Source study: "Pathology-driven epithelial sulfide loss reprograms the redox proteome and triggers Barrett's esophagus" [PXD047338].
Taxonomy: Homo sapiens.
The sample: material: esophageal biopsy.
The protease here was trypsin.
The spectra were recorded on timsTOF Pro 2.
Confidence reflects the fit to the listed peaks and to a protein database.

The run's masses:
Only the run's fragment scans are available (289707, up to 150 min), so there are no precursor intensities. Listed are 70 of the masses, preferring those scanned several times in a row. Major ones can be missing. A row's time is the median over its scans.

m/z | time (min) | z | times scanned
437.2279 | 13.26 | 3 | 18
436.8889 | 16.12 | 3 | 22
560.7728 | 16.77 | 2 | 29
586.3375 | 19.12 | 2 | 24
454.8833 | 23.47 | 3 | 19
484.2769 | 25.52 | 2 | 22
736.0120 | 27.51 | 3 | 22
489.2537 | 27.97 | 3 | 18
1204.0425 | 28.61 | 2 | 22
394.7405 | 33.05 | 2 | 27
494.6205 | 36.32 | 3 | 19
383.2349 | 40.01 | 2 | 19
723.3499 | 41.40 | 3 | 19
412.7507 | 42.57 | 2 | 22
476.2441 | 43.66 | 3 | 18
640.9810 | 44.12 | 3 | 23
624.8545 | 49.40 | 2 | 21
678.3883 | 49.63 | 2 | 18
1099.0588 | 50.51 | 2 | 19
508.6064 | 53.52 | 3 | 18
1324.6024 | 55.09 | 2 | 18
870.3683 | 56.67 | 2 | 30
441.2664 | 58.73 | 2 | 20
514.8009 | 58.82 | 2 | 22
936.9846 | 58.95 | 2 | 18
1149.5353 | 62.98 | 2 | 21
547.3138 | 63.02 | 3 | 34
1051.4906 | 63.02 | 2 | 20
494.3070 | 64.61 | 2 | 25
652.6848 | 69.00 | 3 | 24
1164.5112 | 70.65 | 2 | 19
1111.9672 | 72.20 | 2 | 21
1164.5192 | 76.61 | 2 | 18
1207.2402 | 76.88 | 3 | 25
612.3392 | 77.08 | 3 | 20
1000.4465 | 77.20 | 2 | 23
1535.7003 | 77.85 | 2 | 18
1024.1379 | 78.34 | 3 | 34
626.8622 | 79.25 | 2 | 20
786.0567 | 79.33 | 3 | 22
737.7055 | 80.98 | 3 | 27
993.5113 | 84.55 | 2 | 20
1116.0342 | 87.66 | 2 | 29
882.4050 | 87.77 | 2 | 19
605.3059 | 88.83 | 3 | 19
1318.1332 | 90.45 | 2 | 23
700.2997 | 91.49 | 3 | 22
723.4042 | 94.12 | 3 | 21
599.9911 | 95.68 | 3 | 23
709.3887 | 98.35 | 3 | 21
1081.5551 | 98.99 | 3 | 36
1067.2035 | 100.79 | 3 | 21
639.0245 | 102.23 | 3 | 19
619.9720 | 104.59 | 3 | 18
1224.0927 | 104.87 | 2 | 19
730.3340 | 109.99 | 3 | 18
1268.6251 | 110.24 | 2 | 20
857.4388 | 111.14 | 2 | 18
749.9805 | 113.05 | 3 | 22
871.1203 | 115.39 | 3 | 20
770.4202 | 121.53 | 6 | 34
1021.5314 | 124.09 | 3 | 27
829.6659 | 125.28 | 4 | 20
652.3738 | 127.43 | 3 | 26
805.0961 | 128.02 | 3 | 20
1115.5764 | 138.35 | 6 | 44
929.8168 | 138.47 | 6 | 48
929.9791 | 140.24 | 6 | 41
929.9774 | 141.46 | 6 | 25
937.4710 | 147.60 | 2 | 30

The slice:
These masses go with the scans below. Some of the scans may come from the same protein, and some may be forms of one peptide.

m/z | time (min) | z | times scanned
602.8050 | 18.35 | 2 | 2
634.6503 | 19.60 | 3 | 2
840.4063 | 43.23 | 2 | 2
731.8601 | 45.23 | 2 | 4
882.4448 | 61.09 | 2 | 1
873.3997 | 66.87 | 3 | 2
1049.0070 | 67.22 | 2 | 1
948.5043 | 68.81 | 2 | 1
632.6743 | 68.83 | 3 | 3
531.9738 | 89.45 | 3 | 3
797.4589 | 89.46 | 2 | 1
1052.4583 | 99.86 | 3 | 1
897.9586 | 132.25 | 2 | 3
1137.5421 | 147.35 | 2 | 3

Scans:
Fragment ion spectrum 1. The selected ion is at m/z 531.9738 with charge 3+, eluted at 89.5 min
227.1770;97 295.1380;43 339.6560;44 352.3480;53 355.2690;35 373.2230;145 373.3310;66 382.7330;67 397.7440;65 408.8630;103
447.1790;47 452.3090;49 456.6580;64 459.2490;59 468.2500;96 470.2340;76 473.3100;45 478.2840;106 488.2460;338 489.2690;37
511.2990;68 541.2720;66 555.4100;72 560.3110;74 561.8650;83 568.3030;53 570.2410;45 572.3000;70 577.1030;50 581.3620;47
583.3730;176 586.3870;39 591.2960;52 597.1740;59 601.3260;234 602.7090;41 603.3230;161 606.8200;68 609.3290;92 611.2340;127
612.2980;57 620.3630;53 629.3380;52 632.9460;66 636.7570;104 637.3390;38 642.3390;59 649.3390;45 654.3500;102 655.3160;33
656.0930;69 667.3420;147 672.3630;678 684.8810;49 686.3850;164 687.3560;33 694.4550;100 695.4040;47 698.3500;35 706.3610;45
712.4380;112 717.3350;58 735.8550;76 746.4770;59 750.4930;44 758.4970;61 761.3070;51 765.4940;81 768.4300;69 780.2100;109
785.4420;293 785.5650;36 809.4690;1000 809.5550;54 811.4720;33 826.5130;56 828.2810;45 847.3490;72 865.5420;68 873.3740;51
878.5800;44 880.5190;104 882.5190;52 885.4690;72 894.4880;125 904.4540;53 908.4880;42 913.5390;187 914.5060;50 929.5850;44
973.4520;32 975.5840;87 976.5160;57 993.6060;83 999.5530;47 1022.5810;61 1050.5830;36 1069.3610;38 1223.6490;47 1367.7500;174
Assignment: LLKDLPELALDTPR (confidence 99%)
Source protein: Programmed cell death protein 4 (PDCD4, Q53EL6)
Fragment ions: y3 = 373.2230 | y4 = 488.2460 | y5 = 601.3260 | y6 = 672.3630 | y7 = 785.4420 | y8 = 914.5060 | y12 = 1367.7500 | b2 = 227.1770 | b3 = 355.2690 | b5 = 583.3730 | b7 = 809.4690 | b9 = 993.6060 | y4-H2O = 470.2340 | y6-H2O = 654.3500 | y7-NH3 = 768.4300 | b9-H2O = 975.5840

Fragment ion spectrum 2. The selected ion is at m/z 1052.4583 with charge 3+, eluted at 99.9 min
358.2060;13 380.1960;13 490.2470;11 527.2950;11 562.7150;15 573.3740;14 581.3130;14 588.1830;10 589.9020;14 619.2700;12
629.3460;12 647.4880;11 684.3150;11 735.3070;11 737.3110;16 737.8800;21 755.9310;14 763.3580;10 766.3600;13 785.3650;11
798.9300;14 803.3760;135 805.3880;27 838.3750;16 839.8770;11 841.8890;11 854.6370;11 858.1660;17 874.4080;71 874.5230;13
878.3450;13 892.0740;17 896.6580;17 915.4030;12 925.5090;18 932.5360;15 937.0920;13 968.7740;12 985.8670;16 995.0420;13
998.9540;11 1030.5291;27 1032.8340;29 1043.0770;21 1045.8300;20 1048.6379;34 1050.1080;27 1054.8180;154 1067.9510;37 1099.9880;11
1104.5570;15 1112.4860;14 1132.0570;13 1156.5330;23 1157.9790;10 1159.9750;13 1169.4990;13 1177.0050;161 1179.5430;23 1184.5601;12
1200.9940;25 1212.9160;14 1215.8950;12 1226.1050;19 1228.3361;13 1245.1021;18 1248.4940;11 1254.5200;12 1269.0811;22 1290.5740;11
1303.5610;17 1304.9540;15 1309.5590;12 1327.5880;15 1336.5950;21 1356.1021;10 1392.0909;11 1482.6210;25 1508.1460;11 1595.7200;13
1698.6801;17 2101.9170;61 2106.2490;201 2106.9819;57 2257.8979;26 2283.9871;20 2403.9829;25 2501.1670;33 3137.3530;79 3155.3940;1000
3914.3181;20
Assignment: YRGDQDATM(+15.99)SILDISMM(+31.99)TGFAPDTDDLK (confidence 25%); or YRGDQDATM(+15.99)SILDISM(+31.99)MTGFAPDTDDLK (confidence 15%)
Source protein: Complement C3 (C3, P01024), if the peptide is right
Fragment ions, assuming the first: y4 = 490.2470 | y7 = 803.3760 | y8 = 874.4080 | y11 = 1179.5430 | y13^2 = 737.3110 | y19 = 2101.9170 | b6 = 735.3070 | b11 = 1254.5200 | b12^2 = 684.3150 | b13 = 1482.6210 | b14 = 1595.7200 | b15^2 = 841.8890 | b19^2 = 1067.9510 | b21^2 = 1177.0050 | y7-H2O = 785.3650 | y18-H2O^2 = 998.9540 | b10-NH3^2 = 562.7150

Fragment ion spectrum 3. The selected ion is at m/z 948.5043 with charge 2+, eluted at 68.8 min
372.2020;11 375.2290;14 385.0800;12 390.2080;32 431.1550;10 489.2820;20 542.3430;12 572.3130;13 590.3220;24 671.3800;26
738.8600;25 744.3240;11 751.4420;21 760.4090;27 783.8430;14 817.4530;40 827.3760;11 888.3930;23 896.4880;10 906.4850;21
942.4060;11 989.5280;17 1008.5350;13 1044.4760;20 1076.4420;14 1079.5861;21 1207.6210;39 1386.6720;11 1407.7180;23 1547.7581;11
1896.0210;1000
Assignment: NKFVTVQATFGTQVVEK (confidence 99%)
Source protein: Complement C3 (C3, P01024)
Fragment ions: y3 = 375.2290 | y7 = 760.4090 | y9 = 1008.5350 | y10 = 1079.5861 | y11 = 1207.6210 | y13 = 1407.7180 | b3 = 390.2080 | b4 = 489.2820 | b5 = 590.3220 | b7 = 817.4530 | b9 = 989.5280 | b3-H2O = 372.2020 | b5-H2O = 572.3130 | b6-H2O = 671.3800 | precursor = 1896.0210

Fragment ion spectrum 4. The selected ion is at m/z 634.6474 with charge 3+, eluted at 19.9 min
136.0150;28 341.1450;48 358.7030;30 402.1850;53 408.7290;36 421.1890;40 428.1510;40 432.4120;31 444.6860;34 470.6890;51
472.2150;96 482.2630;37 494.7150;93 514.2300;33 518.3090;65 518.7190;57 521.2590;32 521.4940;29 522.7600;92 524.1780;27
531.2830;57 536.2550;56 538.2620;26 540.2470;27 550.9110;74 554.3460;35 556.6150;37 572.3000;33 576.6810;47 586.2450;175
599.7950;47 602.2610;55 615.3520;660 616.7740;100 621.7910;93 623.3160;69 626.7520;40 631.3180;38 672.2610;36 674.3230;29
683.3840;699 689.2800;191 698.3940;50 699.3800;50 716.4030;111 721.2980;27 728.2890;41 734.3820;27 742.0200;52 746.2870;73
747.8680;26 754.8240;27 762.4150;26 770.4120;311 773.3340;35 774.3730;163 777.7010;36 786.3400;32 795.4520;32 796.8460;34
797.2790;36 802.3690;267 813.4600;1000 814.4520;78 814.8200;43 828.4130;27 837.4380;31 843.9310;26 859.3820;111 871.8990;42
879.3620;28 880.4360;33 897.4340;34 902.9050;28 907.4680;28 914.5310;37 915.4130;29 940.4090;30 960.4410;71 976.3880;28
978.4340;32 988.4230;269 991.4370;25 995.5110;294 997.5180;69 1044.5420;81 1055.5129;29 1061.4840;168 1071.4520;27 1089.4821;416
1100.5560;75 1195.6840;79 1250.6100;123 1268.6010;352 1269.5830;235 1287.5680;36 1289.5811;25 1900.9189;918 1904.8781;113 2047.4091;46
Assignment: TDRGGDSIGETPTPGASKR (confidence 99%)
Source protein: Splicing factor 3B subunit 1 (SF3B1, O75533)
Fragment ions: y5 = 518.3090 | y6 = 615.3520 | y7 = 716.4030 | y7^2 = 358.7030 | y8 = 813.4600 | y11 = 1100.5560 | b6 = 602.2610 | b7 = 689.2800 | b8 = 802.3690 | b9 = 859.3820 | b10 = 988.4230 | b10^2 = 494.7150 | b11 = 1089.4821 | b13 = 1287.5680 | y7-H2O = 698.3940 | y7-NH3 = 699.3800 | y8-H2O = 795.4520 | b7-NH3 = 672.2610 | b9-H2O^2 = 421.1890 | b11-H2O = 1071.4520 | b13-H2O = 1269.5830 | a8 = 774.3730 | a11 = 1061.4840

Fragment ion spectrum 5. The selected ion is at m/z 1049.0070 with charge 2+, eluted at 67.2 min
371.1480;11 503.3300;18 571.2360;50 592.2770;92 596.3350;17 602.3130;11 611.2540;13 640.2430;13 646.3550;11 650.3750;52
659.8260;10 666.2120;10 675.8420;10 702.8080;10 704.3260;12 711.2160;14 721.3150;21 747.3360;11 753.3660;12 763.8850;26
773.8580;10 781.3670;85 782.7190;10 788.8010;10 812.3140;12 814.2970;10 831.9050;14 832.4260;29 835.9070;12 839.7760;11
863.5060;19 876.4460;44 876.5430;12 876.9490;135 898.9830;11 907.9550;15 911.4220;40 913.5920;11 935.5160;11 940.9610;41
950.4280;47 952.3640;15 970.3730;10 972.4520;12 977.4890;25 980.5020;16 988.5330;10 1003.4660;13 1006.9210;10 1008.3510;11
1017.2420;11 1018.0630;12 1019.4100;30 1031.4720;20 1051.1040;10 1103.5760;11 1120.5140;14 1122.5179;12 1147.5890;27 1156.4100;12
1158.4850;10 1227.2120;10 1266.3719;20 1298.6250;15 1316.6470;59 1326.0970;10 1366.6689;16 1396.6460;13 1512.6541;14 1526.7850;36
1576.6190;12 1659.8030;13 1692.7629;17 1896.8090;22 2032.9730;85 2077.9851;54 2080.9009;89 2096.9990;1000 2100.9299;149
Assignment: SEEPGAPLPVAVGTAEPGGSM(+15.99)K (confidence 90%)
Source protein: Smoothelin (SMTN, P53814)
Fragment ions: y6 = 592.2770 | y7 = 721.3150 | y10 = 950.4280 | y12 = 1120.5140 | y14 = 1316.6470 | y16 = 1526.7850 | y16^2 = 763.8850 | y19^2 = 876.4460 | y20^2 = 940.9610 | b6 = 571.2360 | b8 = 781.3670 | b10 = 977.4890 | b12 = 1147.5890 | b18 = 1659.8030 | y11-H2O = 1031.4720 | y14-H2O = 1298.6250 | precursor = 2096.9990

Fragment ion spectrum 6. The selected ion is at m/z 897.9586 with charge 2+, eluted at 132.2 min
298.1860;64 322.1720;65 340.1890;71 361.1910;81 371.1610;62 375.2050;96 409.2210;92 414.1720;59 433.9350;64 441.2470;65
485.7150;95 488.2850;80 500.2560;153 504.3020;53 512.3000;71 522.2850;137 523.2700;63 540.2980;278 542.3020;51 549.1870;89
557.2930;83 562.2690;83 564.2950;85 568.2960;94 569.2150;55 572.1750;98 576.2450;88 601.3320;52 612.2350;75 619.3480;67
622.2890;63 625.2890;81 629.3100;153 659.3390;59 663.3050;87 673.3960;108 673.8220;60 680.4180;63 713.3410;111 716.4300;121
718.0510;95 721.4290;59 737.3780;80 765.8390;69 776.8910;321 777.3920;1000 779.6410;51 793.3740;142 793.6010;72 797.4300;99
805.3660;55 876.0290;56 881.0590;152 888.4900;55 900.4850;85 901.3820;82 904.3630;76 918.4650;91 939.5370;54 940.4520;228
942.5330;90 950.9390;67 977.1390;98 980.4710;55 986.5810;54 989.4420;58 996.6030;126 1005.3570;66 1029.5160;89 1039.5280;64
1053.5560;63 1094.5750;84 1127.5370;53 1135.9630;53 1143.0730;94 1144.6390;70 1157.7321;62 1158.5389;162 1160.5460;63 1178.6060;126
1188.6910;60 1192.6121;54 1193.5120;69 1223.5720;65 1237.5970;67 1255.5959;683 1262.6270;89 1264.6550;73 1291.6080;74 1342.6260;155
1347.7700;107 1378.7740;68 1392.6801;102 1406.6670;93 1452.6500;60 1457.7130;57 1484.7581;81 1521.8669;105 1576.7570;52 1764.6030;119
Assignment: ELPLSPAFFGEDGIFR (confidence 90%)
Source protein: Pre-B-cell leukemia transcription factor-interacting protein 1 (PBXIP1, Q96AQ6)
Fragment ions: y7 = 793.3740 | y8 = 940.4520 | y10 = 1158.5389 | y11 = 1255.5959 | y12 = 1342.6260 | y14^2 = 776.8910 | b3 = 340.1890 | b5 = 540.2980 | y11-H2O = 1237.5970 | y12-NH3^2 = 663.3050 | b3-H2O = 322.1720 | b5-H2O = 522.2850 | b6-H2O = 619.3480 | a5 = 512.3000

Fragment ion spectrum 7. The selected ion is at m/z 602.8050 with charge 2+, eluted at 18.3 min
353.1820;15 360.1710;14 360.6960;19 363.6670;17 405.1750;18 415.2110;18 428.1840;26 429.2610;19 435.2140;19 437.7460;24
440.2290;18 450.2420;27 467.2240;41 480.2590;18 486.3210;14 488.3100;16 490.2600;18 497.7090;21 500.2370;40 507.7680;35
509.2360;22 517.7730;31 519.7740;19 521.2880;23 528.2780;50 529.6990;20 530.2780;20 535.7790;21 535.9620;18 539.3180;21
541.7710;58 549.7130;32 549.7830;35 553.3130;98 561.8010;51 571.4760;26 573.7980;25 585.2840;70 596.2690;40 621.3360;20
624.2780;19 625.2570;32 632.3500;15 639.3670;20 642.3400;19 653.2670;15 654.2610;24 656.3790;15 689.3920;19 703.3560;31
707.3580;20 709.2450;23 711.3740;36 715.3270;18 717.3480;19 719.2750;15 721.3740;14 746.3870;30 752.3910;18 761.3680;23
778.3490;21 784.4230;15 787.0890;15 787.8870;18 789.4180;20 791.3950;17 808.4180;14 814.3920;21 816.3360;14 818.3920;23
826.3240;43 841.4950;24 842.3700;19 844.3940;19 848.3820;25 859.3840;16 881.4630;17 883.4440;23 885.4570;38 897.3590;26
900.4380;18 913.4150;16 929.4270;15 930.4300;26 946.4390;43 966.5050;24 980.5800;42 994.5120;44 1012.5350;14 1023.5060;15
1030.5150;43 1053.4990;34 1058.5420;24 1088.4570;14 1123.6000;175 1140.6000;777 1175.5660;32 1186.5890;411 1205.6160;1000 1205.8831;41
Assignment: GALQQGEAFQR (confidence 30%)
Source protein: Pre-B-cell leukemia transcription factor-interacting protein 1 (PBXIP1, Q96AQ6), if the peptide is right
Fragment ions: y3 = 450.2420 | y4 = 521.2880 | y6 = 707.3580 | b10 = 1030.5150 | y7-NH3 = 818.3920 | y8-NH3 = 946.4390 | y9-H2O = 1058.5420 | b4-NH3 = 353.1820 | b5-H2O = 480.2590

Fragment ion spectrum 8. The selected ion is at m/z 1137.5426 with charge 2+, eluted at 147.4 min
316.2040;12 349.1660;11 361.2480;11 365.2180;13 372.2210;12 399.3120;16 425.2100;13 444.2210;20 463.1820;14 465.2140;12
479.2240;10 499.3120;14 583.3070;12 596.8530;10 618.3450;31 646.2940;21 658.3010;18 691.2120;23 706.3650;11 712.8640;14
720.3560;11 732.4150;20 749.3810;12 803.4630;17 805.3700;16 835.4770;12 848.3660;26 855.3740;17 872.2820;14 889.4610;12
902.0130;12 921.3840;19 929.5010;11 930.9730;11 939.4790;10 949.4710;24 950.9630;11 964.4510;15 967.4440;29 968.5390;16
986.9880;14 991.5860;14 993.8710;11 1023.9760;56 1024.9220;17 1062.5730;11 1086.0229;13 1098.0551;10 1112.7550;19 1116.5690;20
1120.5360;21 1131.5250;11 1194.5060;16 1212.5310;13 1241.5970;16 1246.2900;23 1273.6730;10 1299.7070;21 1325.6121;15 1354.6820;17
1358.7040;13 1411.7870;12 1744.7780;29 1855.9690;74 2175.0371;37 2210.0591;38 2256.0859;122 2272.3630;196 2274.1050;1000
Assignment: VQLSN(+0.98)DFDEYIM(+15.99)AIEQTIK (confidence 75%)
Source protein: Complement C3 (C3, P01024), if the peptide is right
Fragment ions: y3 = 361.2480 | y5 = 618.3450 | y9 = 1062.5730 | y11 = 1354.6820 | y16^2 = 967.4440 | y17^2 = 1023.9760 | y18 = 2175.0371 | b6 = 658.3010 | b7 = 805.3700 | b11 = 1325.6121 | b10-H2O = 1194.5060

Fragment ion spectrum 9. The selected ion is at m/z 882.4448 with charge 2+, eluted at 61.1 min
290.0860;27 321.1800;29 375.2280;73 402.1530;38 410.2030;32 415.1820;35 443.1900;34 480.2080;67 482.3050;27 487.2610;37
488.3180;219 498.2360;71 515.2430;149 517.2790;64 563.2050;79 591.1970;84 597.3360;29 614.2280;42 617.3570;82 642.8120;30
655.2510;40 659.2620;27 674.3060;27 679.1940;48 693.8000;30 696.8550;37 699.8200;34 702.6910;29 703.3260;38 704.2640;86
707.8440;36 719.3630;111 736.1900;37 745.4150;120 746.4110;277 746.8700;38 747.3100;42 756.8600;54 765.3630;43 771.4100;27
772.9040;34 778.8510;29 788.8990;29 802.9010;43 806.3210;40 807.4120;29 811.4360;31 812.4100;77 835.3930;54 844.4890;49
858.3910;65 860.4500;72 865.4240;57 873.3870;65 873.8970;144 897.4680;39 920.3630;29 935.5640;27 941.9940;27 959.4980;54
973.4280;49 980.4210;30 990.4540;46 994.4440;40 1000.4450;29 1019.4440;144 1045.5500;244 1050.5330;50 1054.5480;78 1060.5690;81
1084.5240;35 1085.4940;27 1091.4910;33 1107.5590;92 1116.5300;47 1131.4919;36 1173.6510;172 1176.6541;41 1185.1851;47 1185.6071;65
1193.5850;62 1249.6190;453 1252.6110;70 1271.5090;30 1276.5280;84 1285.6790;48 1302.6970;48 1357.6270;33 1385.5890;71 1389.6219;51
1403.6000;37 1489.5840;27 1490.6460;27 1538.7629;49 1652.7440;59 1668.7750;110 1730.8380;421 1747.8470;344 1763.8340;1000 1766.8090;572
Assignment: GSQELGM(+15.99)SNVQELSLR (confidence 90%)
Source protein: Brefeldin A-inhibited guanine nucleotide-exchange protein 1 (ARFGEF1, Q9Y6D6)
Fragment ions: y3 = 375.2280 | y4 = 488.3180 | y5 = 617.3570 | y6 = 745.4150 | y7 = 844.4890 | y9 = 1045.5500 | y11 = 1249.6190 | b4 = 402.1530 | b5 = 515.2430 | b8 = 806.3210 | b9 = 920.3630 | b10 = 1019.4440 | b12 = 1276.5280 | b13 = 1389.6219 | y11-CH4SO = 1185.6071 | precursor-NH3^2 = 873.8970
Looks chimeric with: AM(+15.99)DQEITVNPQFVQK (2+), giving y6 = 746.4110 | y9 = 1060.5690 | y10 = 1173.6510 | y11 = 1302.6970

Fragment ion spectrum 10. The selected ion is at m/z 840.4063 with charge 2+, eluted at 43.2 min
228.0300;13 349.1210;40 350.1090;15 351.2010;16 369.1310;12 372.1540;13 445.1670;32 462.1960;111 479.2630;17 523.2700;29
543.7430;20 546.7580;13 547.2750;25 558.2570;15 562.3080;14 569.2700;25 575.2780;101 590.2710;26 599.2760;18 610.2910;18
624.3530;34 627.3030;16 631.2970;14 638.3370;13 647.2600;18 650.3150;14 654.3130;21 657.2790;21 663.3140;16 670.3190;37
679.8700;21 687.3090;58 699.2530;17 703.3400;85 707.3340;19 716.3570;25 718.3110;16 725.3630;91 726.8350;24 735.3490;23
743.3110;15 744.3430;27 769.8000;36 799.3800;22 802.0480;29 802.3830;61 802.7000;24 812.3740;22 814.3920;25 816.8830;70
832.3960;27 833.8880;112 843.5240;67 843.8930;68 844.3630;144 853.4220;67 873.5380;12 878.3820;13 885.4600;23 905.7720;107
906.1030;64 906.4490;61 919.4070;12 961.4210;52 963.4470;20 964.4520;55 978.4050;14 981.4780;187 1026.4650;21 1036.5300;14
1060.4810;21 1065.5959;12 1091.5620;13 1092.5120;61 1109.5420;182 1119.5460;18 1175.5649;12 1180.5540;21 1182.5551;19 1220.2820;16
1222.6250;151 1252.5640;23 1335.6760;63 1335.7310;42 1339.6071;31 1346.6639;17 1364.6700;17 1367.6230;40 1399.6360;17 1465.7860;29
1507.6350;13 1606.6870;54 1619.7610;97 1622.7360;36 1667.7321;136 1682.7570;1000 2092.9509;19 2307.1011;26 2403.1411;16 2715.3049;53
Assignment: not identified

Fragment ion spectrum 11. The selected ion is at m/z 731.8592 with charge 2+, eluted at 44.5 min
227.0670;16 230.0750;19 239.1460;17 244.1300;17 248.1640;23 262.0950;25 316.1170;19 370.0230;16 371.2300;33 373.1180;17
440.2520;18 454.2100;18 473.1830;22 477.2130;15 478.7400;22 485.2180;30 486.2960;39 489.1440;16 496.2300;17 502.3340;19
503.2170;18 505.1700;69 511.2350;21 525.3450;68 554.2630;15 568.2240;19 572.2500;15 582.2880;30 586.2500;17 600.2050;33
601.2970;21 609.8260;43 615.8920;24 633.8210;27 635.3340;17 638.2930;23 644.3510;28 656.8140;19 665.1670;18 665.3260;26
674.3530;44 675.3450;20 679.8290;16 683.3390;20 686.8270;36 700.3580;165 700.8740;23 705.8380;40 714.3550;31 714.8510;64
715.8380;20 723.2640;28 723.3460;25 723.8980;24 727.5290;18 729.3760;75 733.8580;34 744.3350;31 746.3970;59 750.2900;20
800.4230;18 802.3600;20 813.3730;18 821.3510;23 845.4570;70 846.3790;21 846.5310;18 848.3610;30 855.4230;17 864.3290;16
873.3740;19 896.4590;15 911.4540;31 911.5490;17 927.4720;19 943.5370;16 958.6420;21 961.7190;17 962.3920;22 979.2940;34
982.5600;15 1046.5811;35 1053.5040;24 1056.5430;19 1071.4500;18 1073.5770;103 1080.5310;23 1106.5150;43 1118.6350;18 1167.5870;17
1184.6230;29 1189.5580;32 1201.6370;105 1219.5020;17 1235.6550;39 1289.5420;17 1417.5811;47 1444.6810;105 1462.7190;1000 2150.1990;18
Assignment: NM(+15.99)QDLVEDLKNK (confidence 99%)
Source protein: Keratin, type II cytoskeletal 6C (KRT6C, P48668) (or a close relative), a common contaminant
Fragment ions: y4 = 502.3340 | y6 = 746.3970 | y7 = 845.4570 | y9 = 1073.5770 | y10 = 1201.6370 | b4 = 505.1700 | y2-NH3 = 244.1300 | y6-NH3 = 729.3760 | y9-NH3 = 1056.5430 | y10-NH3 = 1184.6230 | b3-NH3 = 373.1180 | precursor-NH3^2 = 723.3460 | precursor = 1462.7190

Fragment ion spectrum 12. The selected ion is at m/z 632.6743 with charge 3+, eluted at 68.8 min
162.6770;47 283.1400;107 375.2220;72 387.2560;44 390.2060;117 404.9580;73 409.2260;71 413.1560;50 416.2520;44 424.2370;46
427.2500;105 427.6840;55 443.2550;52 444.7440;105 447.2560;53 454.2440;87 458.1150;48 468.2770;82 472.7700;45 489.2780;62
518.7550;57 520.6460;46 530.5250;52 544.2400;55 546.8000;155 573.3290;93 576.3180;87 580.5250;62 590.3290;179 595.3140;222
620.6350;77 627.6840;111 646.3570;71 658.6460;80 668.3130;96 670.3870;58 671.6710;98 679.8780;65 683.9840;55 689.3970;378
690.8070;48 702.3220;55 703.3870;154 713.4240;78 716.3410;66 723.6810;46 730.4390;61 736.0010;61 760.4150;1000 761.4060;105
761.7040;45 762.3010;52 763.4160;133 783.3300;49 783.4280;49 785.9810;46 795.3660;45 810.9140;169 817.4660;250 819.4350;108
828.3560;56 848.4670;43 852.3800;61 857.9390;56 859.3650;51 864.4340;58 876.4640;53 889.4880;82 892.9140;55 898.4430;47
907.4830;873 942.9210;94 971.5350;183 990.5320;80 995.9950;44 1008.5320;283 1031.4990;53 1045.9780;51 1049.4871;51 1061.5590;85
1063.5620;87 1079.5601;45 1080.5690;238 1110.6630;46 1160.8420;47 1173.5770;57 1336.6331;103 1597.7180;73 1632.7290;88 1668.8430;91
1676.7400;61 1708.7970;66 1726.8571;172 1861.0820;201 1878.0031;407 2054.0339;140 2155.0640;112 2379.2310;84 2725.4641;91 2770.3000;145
The same neutral mass as scan 3, at another charge and at about the same time. Shared peaks include that scan's b3, b4, b5, b7, y3, y7 and y9.
Assignment: NKFVTVQATFGTQVVEK (confidence 99%)
Source protein: Complement C3 (C3, P01024)
Fragment ions: y3 = 375.2220 | y6 = 703.3870 | y7 = 760.4150 | y8 = 907.4830 | y8^2 = 454.2440 | y9 = 1008.5320 | y10 = 1079.5601 | b3 = 390.2060 | b4 = 489.2780 | b5 = 590.3290 | b6 = 689.3970 | b7 = 817.4660 | b7^2 = 409.2260 | b8^2 = 444.7440 | b14^2 = 761.4060 | y8-H2O = 889.4880 | y9-H2O = 990.5320 | y10-H2O = 1061.5590 | y11-H2O^2 = 595.3140 | b9-H2O = 971.5350 | FVTV internal = 447.2560

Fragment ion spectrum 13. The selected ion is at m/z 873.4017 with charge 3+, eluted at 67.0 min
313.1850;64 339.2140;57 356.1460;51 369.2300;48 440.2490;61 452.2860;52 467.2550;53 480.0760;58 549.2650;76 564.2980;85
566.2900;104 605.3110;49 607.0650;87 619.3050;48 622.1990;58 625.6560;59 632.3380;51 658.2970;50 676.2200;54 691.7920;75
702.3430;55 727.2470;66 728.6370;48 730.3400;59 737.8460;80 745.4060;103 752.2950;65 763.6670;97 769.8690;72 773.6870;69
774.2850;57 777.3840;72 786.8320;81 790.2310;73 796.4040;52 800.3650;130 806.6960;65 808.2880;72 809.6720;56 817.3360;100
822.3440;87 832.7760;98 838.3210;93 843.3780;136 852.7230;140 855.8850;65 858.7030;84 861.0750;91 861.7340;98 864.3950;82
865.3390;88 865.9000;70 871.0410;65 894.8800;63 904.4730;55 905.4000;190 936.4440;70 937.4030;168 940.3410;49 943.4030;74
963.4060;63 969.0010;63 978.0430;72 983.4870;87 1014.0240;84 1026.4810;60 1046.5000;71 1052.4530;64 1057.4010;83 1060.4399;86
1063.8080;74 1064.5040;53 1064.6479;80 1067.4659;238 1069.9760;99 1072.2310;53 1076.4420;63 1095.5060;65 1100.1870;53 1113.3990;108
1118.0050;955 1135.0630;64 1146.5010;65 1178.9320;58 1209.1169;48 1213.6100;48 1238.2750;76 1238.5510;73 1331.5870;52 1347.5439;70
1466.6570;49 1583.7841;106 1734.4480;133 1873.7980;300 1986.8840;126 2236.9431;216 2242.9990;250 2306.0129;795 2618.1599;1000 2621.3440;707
Assignment: AAGLATM(+15.99)ISTMRPDIDNM(+31.99)DEYVR (confidence 30%); or AAGLATM(+15.99)ISTM(+31.99)RPDIDNMDEYVR (confidence 5%)
Source protein: Splicing factor 3B subunit 1 (SF3B1, O75533), if the peptide is right
Fragment ions, assuming the first: y4 = 566.2900 | y13^2 = 843.3780 | y15 = 1873.7980 | y15^2 = 937.4030 | y16 = 1986.8840 | y17^2 = 1067.4659 | y18^2 = 1118.0050 | y19 = 2306.0129 | y21^2 = 1238.5510 | b4 = 313.1850 | b8 = 745.4060 | b11 = 1064.5040 | y4-NH3 = 549.2650 | b6-H2O = 467.2550 | b11-H2O = 1046.5000

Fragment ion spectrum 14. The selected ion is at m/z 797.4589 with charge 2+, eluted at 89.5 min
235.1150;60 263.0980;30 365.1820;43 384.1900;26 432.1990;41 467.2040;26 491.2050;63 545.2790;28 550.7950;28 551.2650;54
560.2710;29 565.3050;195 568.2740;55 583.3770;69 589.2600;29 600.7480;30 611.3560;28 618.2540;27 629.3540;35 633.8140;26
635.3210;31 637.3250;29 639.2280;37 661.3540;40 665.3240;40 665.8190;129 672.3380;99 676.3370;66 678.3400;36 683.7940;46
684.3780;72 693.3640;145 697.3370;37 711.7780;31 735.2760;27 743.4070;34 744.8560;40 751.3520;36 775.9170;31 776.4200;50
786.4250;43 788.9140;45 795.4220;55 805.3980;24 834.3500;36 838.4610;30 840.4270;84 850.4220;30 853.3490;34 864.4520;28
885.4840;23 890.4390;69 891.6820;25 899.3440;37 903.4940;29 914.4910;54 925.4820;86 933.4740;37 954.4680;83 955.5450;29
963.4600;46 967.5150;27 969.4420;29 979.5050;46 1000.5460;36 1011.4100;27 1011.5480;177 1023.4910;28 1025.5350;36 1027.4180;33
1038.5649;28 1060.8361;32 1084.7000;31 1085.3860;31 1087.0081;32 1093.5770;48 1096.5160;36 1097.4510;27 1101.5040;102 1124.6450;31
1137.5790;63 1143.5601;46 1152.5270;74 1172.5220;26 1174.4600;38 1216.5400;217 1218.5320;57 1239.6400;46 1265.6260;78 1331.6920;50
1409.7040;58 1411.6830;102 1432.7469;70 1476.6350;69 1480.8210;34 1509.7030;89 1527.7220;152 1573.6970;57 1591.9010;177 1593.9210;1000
Assignment: LLKDLPELALDTPR (confidence 90%)
Source protein: Programmed cell death protein 4 (PDCD4, Q53EL6)
Fragment ions: y8 = 914.4910 | y9 = 1011.5480 | y10 = 1124.6450 | y11 = 1239.6400 | y12^2 = 684.3780 | y13 = 1480.8210 | b5 = 583.3770 | b11^2 = 611.3560 | precursor = 1593.9210
Looks chimeric with: DFLDM(+15.99)NFQSLAM(+15.99)K (2+), giving y3 = 365.1820 | y7 = 840.4270 | y8 = 954.4680 | b8 = 1027.4180 | y9 = 1101.5040

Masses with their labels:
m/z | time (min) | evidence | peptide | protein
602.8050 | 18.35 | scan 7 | GALQQGEAFQR (only a guess) | PBXIP1, if the peptide is right
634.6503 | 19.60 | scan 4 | TDRGGDSIGETPTPGASKR | SF3B1
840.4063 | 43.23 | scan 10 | not assigned | -
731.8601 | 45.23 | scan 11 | NM(+15.99)QDLVEDLKNK | KRT6C (or a close relative), a contaminant
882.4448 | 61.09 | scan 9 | GSQELGM(+15.99)SNVQELSLR | ARFGEF1
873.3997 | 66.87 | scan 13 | AAGLATM(+15.99)ISTMRPDIDNM(+31.99)DEYVR (only a guess) | SF3B1, if the peptide is right
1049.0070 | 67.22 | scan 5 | SEEPGAPLPVAVGTAEPGGSM(+15.99)K | SMTN
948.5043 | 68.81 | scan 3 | NKFVTVQATFGTQVVEK | C3
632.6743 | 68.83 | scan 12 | NKFVTVQATFGTQVVEK | C3
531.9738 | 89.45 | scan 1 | LLKDLPELALDTPR | PDCD4
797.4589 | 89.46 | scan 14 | LLKDLPELALDTPR | PDCD4
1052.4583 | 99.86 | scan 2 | YRGDQDATM(+15.99)SILDISMM(+31.99)TGFAPDTDDLK (only a guess) | C3, if the peptide is right
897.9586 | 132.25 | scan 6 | ELPLSPAFFGEDGIFR | PBXIP1
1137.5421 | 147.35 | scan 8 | VQLSN(+0.98)DFDEYIM(+15.99)AIEQTIK (uncertain) | C3, if the peptide is right